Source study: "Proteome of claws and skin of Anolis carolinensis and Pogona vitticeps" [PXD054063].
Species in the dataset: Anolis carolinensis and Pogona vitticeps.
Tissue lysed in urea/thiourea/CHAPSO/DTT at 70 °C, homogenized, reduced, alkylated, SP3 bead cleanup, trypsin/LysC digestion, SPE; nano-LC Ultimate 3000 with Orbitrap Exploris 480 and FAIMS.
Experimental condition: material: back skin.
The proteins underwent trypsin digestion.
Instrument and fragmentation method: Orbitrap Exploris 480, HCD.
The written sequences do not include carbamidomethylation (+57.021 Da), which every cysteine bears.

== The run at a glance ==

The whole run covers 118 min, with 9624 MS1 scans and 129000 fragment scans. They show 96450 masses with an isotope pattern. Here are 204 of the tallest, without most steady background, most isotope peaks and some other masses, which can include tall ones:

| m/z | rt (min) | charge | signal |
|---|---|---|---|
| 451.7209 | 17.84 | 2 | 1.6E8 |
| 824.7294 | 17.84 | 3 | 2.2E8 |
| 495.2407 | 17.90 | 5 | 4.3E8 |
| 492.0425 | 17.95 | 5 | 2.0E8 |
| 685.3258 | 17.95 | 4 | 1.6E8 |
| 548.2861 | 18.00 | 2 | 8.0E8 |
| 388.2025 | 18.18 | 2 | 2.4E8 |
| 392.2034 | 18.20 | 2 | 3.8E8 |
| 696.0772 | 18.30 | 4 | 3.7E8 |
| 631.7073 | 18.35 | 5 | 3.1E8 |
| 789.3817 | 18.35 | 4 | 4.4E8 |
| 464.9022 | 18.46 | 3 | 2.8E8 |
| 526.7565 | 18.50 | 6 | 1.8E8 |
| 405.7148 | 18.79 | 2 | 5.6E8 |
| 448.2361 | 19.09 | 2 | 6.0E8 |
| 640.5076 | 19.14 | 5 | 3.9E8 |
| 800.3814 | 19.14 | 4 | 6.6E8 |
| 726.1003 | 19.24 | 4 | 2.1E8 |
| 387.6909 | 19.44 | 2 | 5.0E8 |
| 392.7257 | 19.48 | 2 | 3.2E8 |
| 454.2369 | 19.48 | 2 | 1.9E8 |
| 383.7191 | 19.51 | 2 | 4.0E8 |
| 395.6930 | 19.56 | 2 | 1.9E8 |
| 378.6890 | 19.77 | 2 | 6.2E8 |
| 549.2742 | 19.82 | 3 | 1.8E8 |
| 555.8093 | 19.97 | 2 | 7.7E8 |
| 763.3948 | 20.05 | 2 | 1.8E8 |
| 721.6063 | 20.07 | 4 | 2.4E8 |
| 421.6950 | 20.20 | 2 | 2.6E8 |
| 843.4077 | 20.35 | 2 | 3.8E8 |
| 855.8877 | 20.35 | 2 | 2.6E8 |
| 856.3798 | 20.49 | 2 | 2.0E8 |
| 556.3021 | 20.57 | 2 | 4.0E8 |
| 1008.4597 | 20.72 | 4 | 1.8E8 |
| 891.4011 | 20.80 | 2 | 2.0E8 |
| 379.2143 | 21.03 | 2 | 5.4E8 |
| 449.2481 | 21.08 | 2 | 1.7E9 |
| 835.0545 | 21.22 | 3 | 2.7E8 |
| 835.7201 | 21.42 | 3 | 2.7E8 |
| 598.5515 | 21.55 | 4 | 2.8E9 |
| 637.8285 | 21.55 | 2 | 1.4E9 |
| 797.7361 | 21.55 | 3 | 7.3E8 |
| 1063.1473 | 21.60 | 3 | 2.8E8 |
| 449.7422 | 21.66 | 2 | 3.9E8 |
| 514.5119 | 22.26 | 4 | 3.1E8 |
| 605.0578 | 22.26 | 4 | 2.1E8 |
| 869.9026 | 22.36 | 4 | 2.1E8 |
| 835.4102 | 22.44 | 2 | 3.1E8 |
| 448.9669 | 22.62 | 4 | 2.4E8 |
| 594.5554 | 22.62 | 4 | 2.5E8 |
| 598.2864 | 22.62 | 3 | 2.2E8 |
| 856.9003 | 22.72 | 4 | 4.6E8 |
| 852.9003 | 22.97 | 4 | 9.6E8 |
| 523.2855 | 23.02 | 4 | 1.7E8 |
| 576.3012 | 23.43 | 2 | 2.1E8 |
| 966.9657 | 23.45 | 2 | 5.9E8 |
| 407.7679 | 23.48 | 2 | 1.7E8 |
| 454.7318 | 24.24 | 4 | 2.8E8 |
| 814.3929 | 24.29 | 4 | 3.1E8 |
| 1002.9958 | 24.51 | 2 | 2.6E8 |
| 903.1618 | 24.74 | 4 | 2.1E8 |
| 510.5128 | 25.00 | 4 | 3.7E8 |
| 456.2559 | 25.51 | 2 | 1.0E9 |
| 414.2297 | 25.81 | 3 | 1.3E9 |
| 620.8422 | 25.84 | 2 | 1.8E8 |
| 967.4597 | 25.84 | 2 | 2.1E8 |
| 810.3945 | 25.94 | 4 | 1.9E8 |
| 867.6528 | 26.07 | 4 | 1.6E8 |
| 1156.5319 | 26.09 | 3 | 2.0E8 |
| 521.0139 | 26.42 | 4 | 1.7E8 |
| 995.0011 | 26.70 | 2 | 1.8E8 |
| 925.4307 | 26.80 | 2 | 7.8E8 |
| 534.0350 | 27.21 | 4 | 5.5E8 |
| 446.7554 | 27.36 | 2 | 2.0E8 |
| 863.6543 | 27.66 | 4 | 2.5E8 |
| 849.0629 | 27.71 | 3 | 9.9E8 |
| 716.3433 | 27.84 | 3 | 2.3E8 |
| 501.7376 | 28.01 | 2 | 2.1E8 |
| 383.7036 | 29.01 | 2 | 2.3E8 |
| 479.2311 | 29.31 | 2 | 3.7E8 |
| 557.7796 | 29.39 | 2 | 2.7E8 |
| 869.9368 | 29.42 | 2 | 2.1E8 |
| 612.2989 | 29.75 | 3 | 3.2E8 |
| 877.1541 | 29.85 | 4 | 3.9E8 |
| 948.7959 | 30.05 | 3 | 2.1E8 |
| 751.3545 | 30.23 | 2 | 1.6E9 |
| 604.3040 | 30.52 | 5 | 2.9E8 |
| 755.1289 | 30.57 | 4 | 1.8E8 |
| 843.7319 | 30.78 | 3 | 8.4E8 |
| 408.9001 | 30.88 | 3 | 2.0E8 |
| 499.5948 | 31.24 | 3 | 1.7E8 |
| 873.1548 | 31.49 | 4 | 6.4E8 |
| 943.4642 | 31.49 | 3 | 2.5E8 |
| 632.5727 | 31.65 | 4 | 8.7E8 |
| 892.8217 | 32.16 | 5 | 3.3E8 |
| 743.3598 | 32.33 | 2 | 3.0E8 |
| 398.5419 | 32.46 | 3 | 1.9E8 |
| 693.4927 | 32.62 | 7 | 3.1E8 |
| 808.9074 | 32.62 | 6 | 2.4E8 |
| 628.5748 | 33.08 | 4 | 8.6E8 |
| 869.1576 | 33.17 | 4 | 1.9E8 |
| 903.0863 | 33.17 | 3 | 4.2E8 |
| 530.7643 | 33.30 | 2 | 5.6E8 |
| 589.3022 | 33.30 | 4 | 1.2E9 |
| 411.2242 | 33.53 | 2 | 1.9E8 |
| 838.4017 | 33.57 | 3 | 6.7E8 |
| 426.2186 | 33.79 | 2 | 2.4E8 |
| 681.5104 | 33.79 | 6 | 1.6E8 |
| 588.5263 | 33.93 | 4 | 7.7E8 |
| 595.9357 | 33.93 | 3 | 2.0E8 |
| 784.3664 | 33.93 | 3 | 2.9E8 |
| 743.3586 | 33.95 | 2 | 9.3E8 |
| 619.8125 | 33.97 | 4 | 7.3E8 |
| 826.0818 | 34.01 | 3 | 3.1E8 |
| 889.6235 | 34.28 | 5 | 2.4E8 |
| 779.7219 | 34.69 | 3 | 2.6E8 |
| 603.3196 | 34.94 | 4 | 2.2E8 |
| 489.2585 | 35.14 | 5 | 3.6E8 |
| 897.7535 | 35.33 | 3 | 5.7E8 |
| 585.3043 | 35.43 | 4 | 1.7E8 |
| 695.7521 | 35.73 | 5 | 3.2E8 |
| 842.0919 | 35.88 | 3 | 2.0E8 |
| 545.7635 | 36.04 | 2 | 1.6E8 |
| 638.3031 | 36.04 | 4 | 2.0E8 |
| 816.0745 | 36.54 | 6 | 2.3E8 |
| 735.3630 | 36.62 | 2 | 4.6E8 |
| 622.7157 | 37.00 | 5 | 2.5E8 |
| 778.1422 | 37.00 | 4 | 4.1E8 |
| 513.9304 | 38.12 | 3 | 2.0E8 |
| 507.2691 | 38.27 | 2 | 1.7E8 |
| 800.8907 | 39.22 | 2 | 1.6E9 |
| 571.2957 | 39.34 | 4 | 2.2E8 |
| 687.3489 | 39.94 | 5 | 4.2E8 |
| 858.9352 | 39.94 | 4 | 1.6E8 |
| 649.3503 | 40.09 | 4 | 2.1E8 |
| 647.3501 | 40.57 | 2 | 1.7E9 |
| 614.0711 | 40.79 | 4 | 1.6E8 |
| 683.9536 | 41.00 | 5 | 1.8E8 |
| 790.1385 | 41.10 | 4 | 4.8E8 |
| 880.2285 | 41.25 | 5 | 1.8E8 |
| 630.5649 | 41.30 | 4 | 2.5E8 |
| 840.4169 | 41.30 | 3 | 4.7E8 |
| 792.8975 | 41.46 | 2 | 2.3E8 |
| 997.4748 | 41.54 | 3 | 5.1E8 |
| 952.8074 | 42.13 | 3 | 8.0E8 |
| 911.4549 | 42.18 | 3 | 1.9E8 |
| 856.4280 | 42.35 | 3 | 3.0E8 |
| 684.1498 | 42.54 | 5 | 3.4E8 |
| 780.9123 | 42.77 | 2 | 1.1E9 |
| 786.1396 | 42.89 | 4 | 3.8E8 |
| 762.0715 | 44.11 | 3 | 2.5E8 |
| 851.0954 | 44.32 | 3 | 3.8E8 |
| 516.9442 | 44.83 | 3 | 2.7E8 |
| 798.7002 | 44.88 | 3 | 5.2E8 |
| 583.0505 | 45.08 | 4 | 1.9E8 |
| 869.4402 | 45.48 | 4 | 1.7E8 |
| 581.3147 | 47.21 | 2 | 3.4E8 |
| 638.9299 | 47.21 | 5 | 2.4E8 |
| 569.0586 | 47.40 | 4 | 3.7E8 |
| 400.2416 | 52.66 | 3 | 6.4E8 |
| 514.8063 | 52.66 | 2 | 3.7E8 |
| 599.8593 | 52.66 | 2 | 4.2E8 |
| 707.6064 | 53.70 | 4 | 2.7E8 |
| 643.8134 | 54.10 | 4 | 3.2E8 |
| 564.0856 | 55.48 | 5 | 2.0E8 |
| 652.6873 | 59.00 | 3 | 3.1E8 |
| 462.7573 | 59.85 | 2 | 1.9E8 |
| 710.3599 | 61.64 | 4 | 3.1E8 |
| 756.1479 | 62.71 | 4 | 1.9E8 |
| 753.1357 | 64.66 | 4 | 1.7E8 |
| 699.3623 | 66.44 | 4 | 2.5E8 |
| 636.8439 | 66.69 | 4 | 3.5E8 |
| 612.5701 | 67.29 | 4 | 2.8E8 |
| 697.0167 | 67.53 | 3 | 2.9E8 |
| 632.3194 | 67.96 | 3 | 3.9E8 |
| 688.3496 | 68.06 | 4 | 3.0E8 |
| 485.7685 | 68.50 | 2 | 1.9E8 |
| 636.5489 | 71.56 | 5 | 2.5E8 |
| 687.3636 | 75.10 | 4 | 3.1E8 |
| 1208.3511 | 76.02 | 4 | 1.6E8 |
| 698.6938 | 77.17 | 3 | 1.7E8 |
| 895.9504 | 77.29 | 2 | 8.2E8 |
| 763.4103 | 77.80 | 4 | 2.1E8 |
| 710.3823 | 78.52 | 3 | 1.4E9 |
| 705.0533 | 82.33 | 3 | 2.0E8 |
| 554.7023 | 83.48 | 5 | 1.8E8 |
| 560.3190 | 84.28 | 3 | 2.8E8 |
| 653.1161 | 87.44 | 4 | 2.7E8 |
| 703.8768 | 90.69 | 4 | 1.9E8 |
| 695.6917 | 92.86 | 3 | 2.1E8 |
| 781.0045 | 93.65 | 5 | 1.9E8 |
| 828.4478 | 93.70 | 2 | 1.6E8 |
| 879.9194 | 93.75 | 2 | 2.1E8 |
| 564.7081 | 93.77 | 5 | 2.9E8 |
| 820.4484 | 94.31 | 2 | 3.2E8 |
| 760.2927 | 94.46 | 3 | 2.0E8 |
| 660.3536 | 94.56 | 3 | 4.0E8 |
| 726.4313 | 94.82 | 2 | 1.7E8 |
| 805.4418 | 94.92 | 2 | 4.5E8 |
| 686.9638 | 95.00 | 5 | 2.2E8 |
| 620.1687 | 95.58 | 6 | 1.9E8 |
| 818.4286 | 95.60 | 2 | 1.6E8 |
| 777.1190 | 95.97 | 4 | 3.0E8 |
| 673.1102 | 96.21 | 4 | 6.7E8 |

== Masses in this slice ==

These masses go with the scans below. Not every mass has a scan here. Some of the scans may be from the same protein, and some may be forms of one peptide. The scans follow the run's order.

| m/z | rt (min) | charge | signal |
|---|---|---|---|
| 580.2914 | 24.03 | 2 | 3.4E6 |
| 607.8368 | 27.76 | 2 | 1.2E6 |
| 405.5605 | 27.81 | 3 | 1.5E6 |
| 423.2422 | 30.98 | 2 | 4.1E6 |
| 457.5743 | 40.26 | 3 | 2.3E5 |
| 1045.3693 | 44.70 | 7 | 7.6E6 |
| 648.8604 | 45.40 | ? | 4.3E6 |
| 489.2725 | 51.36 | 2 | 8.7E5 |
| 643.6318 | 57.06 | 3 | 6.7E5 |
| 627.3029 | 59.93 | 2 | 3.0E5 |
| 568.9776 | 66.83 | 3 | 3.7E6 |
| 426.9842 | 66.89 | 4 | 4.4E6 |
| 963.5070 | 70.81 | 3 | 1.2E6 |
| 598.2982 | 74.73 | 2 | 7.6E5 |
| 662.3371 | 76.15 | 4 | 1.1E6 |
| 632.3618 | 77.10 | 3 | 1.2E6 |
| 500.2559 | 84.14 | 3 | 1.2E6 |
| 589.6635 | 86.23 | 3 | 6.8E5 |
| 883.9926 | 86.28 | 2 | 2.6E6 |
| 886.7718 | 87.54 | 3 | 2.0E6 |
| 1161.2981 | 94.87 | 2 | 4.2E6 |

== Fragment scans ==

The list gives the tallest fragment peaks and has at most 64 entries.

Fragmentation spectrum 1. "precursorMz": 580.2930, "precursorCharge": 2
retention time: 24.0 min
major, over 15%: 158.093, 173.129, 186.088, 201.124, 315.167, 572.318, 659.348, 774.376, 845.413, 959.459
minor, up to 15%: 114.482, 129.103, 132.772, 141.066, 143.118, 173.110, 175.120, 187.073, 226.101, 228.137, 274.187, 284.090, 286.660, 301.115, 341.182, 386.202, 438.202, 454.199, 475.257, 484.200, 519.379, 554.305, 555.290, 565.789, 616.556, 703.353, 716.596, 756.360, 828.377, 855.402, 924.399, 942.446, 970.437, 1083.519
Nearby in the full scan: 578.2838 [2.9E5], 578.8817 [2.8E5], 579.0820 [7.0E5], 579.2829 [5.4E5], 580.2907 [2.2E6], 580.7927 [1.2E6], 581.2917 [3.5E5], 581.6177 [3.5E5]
Proposed peptide: SLNADSPSNVR [99%]
From: Synaptopodin-2 isoform X1 (SYNPO2, A0A6J0SQE1)
Matched peaks: 158.093 is y1-NH3, 173.129 is a2, 175.120 is y1, 186.088 is int NA, 187.073 is int AD, 201.124 is b2, 228.137 is int LN, 274.187 is y2, 286.660 is y5++, 301.115 is int NAD, 315.167 is b3, 386.202 is b4, 475.257 is y4, 484.200 is b5-NH3, 554.305 is y5-H2O, 555.290 is y5-NH3, 572.318 is y5, 659.348 is y6, 756.360 is y7-H2O, 774.376 is y7, 828.377 is y8-NH3, 845.413 is y8, 959.459 is y9

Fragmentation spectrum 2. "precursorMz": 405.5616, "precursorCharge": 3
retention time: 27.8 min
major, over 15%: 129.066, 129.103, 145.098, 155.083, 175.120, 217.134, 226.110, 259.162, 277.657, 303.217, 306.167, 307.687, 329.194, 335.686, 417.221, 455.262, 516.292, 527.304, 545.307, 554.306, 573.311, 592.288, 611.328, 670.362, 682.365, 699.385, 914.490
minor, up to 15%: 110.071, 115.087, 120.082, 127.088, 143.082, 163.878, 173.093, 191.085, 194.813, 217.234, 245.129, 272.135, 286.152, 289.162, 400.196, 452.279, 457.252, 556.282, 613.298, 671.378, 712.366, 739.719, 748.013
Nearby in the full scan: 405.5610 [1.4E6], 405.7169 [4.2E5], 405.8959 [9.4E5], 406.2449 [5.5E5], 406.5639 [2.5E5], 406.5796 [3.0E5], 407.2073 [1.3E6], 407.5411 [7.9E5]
Proposed peptide: TAKPFPGVQNR [99%]
From: Synaptopodin-2 isoform X1 (SYNPO2, A0A6J0SQE1)
Matched peaks: 120.082 is immonium F, 145.098 is a2, 155.083 is b2-H2O, 173.093 is b2, 175.120 is y1, 217.134 is int PF-CO, 245.129 is int PF, 272.135 is y2-NH3, 289.162 is y2, 335.686 is y6++, 400.196 is y3-NH3, 417.221 is y3, 516.292 is y4, 527.304 is b5-H2O, 545.307 is b5, 556.282 is y5-NH3, 573.311 is y5, 670.362 is y6, 699.385 is b7, 914.490 is y8

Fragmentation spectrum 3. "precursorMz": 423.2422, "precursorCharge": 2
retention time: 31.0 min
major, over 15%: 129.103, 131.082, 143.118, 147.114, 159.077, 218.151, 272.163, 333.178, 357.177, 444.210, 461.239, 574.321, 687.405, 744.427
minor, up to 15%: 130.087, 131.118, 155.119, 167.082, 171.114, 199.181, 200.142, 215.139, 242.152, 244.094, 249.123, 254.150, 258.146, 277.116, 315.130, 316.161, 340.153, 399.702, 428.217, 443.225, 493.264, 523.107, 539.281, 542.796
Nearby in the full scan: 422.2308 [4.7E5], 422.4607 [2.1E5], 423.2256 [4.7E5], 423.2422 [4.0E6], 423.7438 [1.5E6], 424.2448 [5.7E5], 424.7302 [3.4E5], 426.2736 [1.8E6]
Proposed peptide: TGILQDAK [99%]
From: Synaptopodin-2 isoform X1 (SYNPO2, A0A6J0SQE1)
Matched peaks: 129.103 is y1-H2O, 130.087 is y1-NH3, 131.082 is a2, 143.118 is int GI-CO, 147.114 is y1, 159.077 is b2, 171.114 is int GI, 200.142 is y2-H2O, 218.151 is y2, 242.152 is int LQ, 244.094 is int QD, 254.150 is b3-H2O, 272.163 is b3, 315.130 is int QDA, 333.178 is y3, 357.177 is int LQD, 428.217 is int LQDA, 443.225 is y4-H2O, 444.210 is y4-NH3, 461.239 is y4, 574.321 is y5, 687.405 is y6, 744.427 is y7

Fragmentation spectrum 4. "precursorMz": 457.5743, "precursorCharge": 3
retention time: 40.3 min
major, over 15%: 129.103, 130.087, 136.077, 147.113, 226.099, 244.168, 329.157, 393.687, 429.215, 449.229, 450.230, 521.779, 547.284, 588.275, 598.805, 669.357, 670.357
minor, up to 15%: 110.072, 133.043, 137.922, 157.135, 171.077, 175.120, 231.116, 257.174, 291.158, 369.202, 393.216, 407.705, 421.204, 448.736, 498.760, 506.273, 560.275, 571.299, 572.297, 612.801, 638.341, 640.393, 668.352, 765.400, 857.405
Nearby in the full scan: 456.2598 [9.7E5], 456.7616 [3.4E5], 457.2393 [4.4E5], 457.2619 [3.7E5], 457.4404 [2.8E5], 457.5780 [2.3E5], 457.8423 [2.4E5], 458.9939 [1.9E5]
Proposed peptide: RGDWRDLPPMK [90%]
From: Kelch-like protein 41 (KLHL41, A0A6J0TDN0)
Matched peaks: 129.103 is y1-H2O, 130.087 is y1-NH3, 147.113 is y1, 329.157 is b3, 393.687 is b6++, 450.230 is b7++, 498.760 is b8++, 521.779 is y8++, 547.284 is b9++, 571.299 is int WRDL, 598.805 is y10-H2O++, 612.801 is b10++

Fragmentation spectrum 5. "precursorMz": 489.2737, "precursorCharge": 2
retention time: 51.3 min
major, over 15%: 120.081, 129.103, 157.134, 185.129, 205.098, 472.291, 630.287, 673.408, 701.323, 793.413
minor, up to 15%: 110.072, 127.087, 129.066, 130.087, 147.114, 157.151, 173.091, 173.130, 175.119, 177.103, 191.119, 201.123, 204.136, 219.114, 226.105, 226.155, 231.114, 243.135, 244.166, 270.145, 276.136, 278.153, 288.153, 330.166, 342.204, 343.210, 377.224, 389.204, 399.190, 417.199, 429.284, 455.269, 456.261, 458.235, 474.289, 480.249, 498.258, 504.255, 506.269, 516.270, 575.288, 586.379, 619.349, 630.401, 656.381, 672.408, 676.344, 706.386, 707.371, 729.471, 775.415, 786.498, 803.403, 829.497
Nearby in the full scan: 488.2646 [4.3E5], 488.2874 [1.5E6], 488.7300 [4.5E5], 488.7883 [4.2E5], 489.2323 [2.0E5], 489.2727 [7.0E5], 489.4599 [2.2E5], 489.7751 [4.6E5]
Proposed peptide: ALSSLEVMK [99%]
From: Synaptopodin-2 isoform X1 (SYNPO2, A0A6J0SQE1)
Matched peaks: 129.103 is y1-H2O, 130.087 is y1-NH3, 147.114 is y1, 157.134 is a2, 185.129 is b2, 244.166 is a3, 278.153 is y2, 330.166 is int SLE, 342.204 is int LEV, 377.224 is y3, 417.199 is int SSLE, 506.269 is y4, 619.349 is y5, 706.386 is y6, 775.415 is y7-H2O, 793.413 is y7

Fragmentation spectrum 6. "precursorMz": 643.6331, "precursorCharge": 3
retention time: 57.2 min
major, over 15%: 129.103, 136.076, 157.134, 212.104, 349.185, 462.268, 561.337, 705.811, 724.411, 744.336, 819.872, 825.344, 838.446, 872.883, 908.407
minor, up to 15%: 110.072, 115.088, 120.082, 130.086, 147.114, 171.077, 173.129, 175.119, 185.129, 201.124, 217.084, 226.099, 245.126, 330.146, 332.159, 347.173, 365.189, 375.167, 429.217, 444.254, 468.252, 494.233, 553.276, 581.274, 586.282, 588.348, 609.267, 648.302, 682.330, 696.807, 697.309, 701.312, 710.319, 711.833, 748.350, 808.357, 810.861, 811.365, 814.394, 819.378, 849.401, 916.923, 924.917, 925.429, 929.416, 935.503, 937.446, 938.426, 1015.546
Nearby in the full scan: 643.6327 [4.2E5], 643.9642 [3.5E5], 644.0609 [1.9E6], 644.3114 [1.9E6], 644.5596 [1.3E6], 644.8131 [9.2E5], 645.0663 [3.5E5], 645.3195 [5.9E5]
Proposed peptide: LAEQAERYDEMVESMK [90%]
From: 14-3-3 protein epsilon isoform X1 (YWHAE, A0ABM5ENV7)
Matched peaks: 129.103 is y1-H2O, 130.086 is y1-NH3, 136.076 is immonium Y, 147.114 is y1, 157.134 is a2, 185.129 is b2, 347.173 is y3-H2O, 365.189 is y3, 494.233 is y4, 744.336 is y12++, 808.357 is y13++, 872.883 is y14++, 908.407 is y15++
Probable co-eluting peptide: TDLNHENLKGGDDLDPNYVLSSR, 4+, precursor 643.81. Ions: 175.119 is y1, 217.084 is b2, 349.185 is y3, 462.268 is y4, 561.337 is y5, 581.274 is b5, 710.319 is b6, 838.446 is y7, 935.503 is y8, 937.446 is b8

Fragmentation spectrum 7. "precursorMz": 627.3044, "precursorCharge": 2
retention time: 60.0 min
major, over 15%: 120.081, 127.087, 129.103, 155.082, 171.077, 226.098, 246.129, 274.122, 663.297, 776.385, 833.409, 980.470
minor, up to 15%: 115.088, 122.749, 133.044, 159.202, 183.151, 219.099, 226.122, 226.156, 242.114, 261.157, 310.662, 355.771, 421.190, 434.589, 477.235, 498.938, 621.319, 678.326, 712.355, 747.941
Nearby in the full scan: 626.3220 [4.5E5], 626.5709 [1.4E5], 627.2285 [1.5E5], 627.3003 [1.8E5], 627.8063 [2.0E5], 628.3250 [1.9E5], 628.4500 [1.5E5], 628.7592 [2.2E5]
Proposed peptide: CLFGLGESENK [90%]
From: Kelch-like protein 41 (KLHL41, A0A6J0TDN0)
Matched peaks: 120.081 is immonium F, 129.103 is y1-H2O, 133.044 is a1, 246.129 is a2, 261.157 is y2, 274.122 is b2, 421.190 is b3, 477.235 is y4, 663.297 is y6, 776.385 is y7, 833.409 is y8, 980.470 is y9

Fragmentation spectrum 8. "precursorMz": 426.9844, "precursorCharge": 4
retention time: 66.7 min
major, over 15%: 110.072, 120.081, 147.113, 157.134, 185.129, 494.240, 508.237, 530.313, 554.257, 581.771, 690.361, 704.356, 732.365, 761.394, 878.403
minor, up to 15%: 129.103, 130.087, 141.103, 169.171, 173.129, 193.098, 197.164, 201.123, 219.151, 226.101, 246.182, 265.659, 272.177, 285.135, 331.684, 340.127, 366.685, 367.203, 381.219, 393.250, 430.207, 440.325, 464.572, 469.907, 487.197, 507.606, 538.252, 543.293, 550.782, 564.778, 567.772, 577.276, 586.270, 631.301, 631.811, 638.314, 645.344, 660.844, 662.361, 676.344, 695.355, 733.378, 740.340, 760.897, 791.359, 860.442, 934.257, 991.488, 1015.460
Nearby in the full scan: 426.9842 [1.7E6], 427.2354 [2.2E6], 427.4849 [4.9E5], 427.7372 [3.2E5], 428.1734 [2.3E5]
Proposed peptide: LALSARDFVSDHFVK [99%]
From: Kelch-like protein 41 (KLHL41, A0A6J0TDN0)
Matched peaks: 110.072 is immonium H, 120.081 is immonium F, 129.103 is y1-H2O, 130.087 is y1-NH3, 147.113 is y1, 157.134 is a2, 173.129 is int LS-CO, 185.129 is b2, 201.123 is int LS, 246.182 is y2, 265.659 is y4++, 285.135 is int HF, 340.127 is int SDH, 366.685 is y6++, 393.250 is y3, 430.207 is int SARD, 469.907 is y12+++, 487.197 is int SDHF, 507.606 is y13+++, 530.313 is y4, 645.344 is y5, 660.844 is y11++, 695.355 is y12-H2O++, 704.356 is y12++, 732.365 is y6, 760.897 is y13++

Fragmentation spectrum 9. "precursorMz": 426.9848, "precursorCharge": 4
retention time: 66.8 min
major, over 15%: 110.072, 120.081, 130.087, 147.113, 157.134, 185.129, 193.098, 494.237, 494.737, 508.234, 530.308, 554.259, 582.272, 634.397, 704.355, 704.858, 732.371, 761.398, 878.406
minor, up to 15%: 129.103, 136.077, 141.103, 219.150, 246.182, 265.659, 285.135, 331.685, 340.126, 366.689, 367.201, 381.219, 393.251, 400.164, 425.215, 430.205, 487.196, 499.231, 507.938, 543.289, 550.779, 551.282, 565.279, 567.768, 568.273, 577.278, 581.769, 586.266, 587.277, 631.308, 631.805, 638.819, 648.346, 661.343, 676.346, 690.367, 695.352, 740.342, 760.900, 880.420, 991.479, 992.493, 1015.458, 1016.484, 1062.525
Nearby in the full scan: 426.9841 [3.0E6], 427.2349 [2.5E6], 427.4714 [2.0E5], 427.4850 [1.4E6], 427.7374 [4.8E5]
The same precursor as scan 8 and at about the same time. The peaks in common include that scan's y2, y3, y4, y4++, y6, y6++, y12++ and y13++.
Proposed peptide: LALSARDFVSDHFVK [99%]
From: Kelch-like protein 41 (KLHL41, A0A6J0TDN0)
Matched peaks: 110.072 is immonium H, 120.081 is immonium F, 129.103 is y1-H2O, 130.087 is y1-NH3, 147.113 is y1, 157.134 is a2, 185.129 is b2, 246.182 is y2, 265.659 is y4++, 340.126 is int SDH, 366.689 is y6++, 393.251 is y3, 400.164 is int DHF, 430.205 is int SARD, 487.196 is int SDHF, 499.231 is int DHFV, 530.308 is y4, 695.352 is y12-H2O++, 704.355 is y12++, 704.858 is y12++ isotope, 732.371 is y6, 760.900 is y13++

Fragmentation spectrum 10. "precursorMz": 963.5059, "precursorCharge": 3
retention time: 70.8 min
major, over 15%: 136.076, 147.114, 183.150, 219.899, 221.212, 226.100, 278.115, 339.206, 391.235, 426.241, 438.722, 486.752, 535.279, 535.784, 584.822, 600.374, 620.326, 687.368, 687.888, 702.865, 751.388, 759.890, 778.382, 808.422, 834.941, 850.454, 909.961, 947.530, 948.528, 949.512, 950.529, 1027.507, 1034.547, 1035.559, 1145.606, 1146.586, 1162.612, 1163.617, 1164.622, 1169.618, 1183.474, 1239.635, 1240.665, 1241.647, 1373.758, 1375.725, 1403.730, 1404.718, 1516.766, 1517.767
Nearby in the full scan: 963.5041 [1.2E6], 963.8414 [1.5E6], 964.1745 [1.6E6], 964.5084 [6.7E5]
Proposed peptide: YSSNVRAPPPVAYNPIQSPSYPLAATK [90%]
From: Synaptopodin-2 isoform X1 (SYNPO2, A0A6J0SQE1)
Matched peaks: 136.076 is immonium Y, 147.114 is y1, 339.206 is int PIQ, 391.235 is int PPPV, 486.752 is b9++, 535.279 is b10++, 535.784 is b10++ isotope, 600.374 is y6, 620.326 is b12++, 778.382 is b7, 850.454 is y8, 947.530 is y9, 948.528 is y9 isotope, 1034.547 is y10, 1145.606 is y11-NH3, 1162.612 is y11, 1163.617 is y11 isotope, 1164.622 is y11 2nd isotope, 1169.618 is y22++, 1239.635 is b12, 1241.647 is b23-NH3++, 1516.766 is b14

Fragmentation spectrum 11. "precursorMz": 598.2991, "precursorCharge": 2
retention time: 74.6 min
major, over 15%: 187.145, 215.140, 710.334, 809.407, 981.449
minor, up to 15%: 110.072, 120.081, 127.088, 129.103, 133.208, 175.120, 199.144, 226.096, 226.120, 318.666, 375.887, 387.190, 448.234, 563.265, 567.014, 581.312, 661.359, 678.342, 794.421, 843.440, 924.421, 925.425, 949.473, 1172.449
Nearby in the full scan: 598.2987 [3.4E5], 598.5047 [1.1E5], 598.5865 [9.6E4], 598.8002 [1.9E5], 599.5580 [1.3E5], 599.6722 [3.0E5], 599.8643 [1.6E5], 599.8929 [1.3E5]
Proposed peptide: TLGDVFDCIR [99%]
From: Kelch-like protein 41 (KLHL41, A0A6J0TDN0)
Matched peaks: 120.081 is immonium F, 175.120 is y1, 187.145 is a2, 215.140 is b2, 387.190 is b4, 448.234 is y3, 563.265 is y4, 710.334 is y5, 809.407 is y6, 924.421 is y7, 981.449 is y8

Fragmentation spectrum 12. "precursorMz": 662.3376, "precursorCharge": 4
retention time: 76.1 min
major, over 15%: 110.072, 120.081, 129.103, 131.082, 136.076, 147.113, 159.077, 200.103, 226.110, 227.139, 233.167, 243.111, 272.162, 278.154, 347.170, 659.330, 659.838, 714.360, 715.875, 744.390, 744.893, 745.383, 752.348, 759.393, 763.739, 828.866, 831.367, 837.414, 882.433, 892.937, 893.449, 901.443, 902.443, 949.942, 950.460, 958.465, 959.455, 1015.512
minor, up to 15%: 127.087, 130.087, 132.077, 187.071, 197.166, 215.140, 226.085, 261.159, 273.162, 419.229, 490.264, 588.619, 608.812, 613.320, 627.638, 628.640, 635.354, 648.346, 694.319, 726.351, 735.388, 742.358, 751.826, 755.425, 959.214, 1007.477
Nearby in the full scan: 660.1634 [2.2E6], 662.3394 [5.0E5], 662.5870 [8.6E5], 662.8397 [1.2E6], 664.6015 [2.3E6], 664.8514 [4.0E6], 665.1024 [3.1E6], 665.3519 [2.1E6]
Proposed peptide: SALFAQINQGEGITSGLKHVSDDMK [99%]
From: Adenylyl cyclase-associated protein (CAP1, A0A6J0UC50)
Matched peaks: 110.072 is immonium H, 120.081 is immonium F, 129.103 is y1-H2O, 130.087 is y1-NH3, 131.082 is a2, 147.113 is y1, 159.077 is b2, 187.071 is int GE, 200.103 is int AQ, 215.140 is int IT, 233.167 is int LF-CO, 243.111 is int NQ, 261.159 is int LF, 272.162 is b3, 278.154 is y2, 347.170 is int FAQ, 419.229 is b4, 490.264 is b5, 608.812 is y11++, 659.330 is y12++, 694.319 is y6, 715.875 is y13++, 735.388 is y14-H2O++, 744.390 is y14++, 744.893 is y14++ isotope, 831.367 is y7, 837.414 is y16++, 892.937 is y17-NH3++, 901.443 is y17++, 949.942 is y18-NH3++, 958.465 is y18++, 959.455 is y8

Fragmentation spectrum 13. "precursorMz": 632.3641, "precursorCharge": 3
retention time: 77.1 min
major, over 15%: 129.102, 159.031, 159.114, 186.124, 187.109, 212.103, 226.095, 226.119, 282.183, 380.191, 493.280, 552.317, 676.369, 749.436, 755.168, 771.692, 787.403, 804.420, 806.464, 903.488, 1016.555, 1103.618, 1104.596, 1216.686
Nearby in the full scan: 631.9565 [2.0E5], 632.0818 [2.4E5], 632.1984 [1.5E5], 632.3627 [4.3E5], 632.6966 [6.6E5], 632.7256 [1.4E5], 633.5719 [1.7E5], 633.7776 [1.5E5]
Proposed peptide: VSPNPALLSLVQNTEGKK [99%]
From: Synaptopodin-2 isoform X1 (SYNPO2, A0A6J0SQE1)
Matched peaks: 129.102 is y1-H2O, 159.114 is a2, 186.124 is int GK, 187.109 is b2, 212.103 is int PN, 282.183 is int PAL, 380.191 is b4-H2O, 493.280 is int PNPAL, 552.317 is y10++, 676.369 is y6, 749.436 is y14++, 787.403 is y7-NH3, 804.420 is y7, 806.464 is y15++, 903.488 is y8, 1016.555 is y9, 1103.618 is y10, 1216.686 is y11

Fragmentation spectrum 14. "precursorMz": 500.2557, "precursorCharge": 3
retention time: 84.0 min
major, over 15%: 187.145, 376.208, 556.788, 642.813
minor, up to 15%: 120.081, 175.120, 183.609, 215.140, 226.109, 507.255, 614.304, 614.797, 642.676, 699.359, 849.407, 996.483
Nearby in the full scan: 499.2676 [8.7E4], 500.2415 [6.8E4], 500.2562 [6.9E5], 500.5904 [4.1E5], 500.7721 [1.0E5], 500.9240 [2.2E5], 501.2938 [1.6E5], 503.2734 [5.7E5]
Proposed peptide: TLGDVFDCIRFR [99%]
From: Kelch-like protein 41 (KLHL41, A0A6J0TDN0)
Matched peaks: 120.081 is immonium F, 175.120 is y1, 187.145 is a2, 215.140 is b2, 376.208 is y5++, 507.255 is y7++, 556.788 is y8++, 614.304 is y9++, 642.813 is y10++, 699.359 is y11++, 849.407 is y6-NH3, 996.483 is y7-NH3

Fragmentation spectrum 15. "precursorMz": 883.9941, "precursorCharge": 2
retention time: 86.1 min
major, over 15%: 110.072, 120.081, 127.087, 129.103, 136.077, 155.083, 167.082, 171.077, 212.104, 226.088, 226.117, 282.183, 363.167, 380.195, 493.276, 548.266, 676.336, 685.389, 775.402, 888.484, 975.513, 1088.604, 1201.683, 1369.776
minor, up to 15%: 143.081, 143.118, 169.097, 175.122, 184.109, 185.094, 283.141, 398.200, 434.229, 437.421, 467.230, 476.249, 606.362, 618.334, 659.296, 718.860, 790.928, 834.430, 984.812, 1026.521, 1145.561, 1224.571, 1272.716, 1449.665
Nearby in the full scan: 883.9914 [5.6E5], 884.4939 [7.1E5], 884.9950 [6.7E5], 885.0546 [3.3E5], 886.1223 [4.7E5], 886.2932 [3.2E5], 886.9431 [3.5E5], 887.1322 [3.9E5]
Relative to scan 13, the neutral mass is about 128.10 Da lighter. Shifted by that mass: that scan's y6 to 548.266 (y5 here), y7 to 676.336 (y6 here), y8 to 775.402 (y7 here), y10 to 975.513 (y9 here), y11 to 1088.604 (y10 here).
Proposed peptide: VSPNPALLSLVQNTEGK [99%]
From: Synaptopodin-2 isoform X1 (SYNPO2, A0A6J0SQE1)
Matched peaks: 129.103 is y1-H2O, 167.082 is int SP-H2O, 169.097 is b2-H2O, 184.109 is int PN-CO, 185.094 is int SP, 212.104 is int PN, 282.183 is int PAL, 283.141 is int NPA, 380.195 is b4-H2O, 398.200 is b4, 434.229 is y4, 493.276 is int PNPAL, 548.266 is y5, 606.362 is int PNPALL, 659.296 is y6-NH3, 676.336 is y6, 685.389 is y13++, 775.402 is y7, 790.928 is y15++, 888.484 is y8, 975.513 is y9, 1088.604 is y10, 1201.683 is y11, 1272.716 is y12, 1369.776 is y13

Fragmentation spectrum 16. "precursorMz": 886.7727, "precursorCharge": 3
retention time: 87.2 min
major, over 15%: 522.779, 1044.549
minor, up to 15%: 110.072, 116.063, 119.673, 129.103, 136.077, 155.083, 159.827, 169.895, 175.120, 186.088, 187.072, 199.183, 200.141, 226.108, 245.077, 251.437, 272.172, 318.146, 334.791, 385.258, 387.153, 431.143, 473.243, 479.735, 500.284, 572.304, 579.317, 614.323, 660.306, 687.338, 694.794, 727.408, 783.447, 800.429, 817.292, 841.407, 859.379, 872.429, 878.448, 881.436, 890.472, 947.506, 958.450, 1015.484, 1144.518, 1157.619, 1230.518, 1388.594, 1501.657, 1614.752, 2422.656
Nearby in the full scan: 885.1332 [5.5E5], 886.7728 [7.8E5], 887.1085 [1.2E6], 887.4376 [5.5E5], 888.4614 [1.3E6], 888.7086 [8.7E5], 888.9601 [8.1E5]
Proposed peptide: SAKGEVN(deam)GDVGEEDLLPGYLNDIPR [98%]
From: Kelch-like protein 41 (KLHL41, A0A6J0TDN0)
Matched peaks: 136.077 is immonium Y, 155.083 is int PG, 175.120 is y1, 187.072 is int GE, 200.141 is int AK, 245.077 is int ED, 272.172 is y2, 318.146 is int PGY, 385.258 is y3, 387.153 is int VN(deam)GD, 431.143 is int GEED, 473.243 is b5, 479.735 is b10++, 500.284 is y4, 522.779 is y9++, 572.304 is b6, 579.317 is y10++, 614.323 is y5, 687.338 is b7, 694.794 is b14++, 727.408 is y6, 859.379 is b9, 890.472 is y7, 947.506 is y8, 958.450 is b10, 1015.484 is b11, 1044.549 is y9, 1144.518 is b12, 1157.619 is y10, 1388.594 is b14, 1501.657 is b15, 1614.752 is b16

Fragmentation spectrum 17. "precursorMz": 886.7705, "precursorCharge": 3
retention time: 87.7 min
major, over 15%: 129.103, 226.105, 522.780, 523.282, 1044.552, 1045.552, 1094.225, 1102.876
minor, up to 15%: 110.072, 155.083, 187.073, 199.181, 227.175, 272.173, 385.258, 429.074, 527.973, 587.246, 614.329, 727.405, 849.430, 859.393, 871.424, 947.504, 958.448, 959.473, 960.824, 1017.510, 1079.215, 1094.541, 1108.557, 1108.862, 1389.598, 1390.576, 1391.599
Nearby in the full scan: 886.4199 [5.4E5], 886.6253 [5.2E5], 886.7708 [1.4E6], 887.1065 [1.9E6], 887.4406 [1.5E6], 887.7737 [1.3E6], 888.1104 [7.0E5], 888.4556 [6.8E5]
The same precursor as scan 16 and at about the same time. Recurring here: scan 16's b10, y2, y3, y5, y8, y9 and y9++.
Proposed peptide: SAKGEVN(deam)GDVGEEDLLPGYLNDIPR [90%]
From: Kelch-like protein 41 (KLHL41, A0A6J0TDN0)
Matched peaks: 272.173 is y2, 385.258 is y3, 522.780 is y9++, 614.329 is y5, 947.504 is y8, 958.448 is b10, 1044.552 is y9

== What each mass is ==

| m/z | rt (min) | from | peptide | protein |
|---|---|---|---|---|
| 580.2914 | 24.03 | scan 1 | SLNADSPSNVR | SYNPO2 |
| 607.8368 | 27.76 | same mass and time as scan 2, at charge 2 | TAKPFPGVQNR | SYNPO2 |
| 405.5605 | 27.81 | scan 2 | TAKPFPGVQNR | SYNPO2 |
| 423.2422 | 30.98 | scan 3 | TGILQDAK | SYNPO2 |
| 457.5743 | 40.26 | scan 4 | RGDWRDLPPMK | KLHL41 |
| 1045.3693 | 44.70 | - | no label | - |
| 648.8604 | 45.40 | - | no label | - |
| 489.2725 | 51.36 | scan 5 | ALSSLEVMK | SYNPO2 |
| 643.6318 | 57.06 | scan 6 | LAEQAERYDEMVESMK | YWHAE |
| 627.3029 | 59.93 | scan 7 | CLFGLGESENK | KLHL41 |
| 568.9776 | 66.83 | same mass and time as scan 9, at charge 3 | LALSARDFVSDHFVK | KLHL41 |
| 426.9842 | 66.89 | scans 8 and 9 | LALSARDFVSDHFVK | KLHL41 |
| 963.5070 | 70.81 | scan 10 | YSSNVRAPPPVAYNPIQSPSYPLAATK | SYNPO2 |
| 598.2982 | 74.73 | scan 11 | TLGDVFDCIR | KLHL41 |
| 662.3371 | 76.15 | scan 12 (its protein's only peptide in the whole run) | SALFAQINQGEGITSGLKHVSDDMK | CAP1 (rests on one peptide) |
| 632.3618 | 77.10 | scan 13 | VSPNPALLSLVQNTEGKK | SYNPO2 |
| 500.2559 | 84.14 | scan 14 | TLGDVFDCIRFR | KLHL41 |
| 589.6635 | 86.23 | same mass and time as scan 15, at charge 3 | VSPNPALLSLVQNTEGK | SYNPO2 |
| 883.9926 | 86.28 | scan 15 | VSPNPALLSLVQNTEGK | SYNPO2 |
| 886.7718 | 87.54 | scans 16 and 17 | SAKGEVN(deam)GDVGEEDLLPGYLNDIPR | KLHL41 |
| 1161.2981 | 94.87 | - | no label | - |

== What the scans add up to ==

- Scans 1, 2, 3, 5, 10, 13 and 15: 7 peptides of Synaptopodin-2 isoform X1 (SYNPO2, A0A6J0SQE1). These scans cover residues 604-614, 689-696, 713-730, 921-947, 966-974 and 1018-1028 of its 1282 residues.
- Scans 4, 7, 8, 9, 11, 14, 16 and 17: 6 peptides of Kelch-like protein 41 (KLHL41, A0A6J0TDN0). These scans cover residues 150-164, 214-225, 273-297, 389-399 and 472-482 of its 606 residues.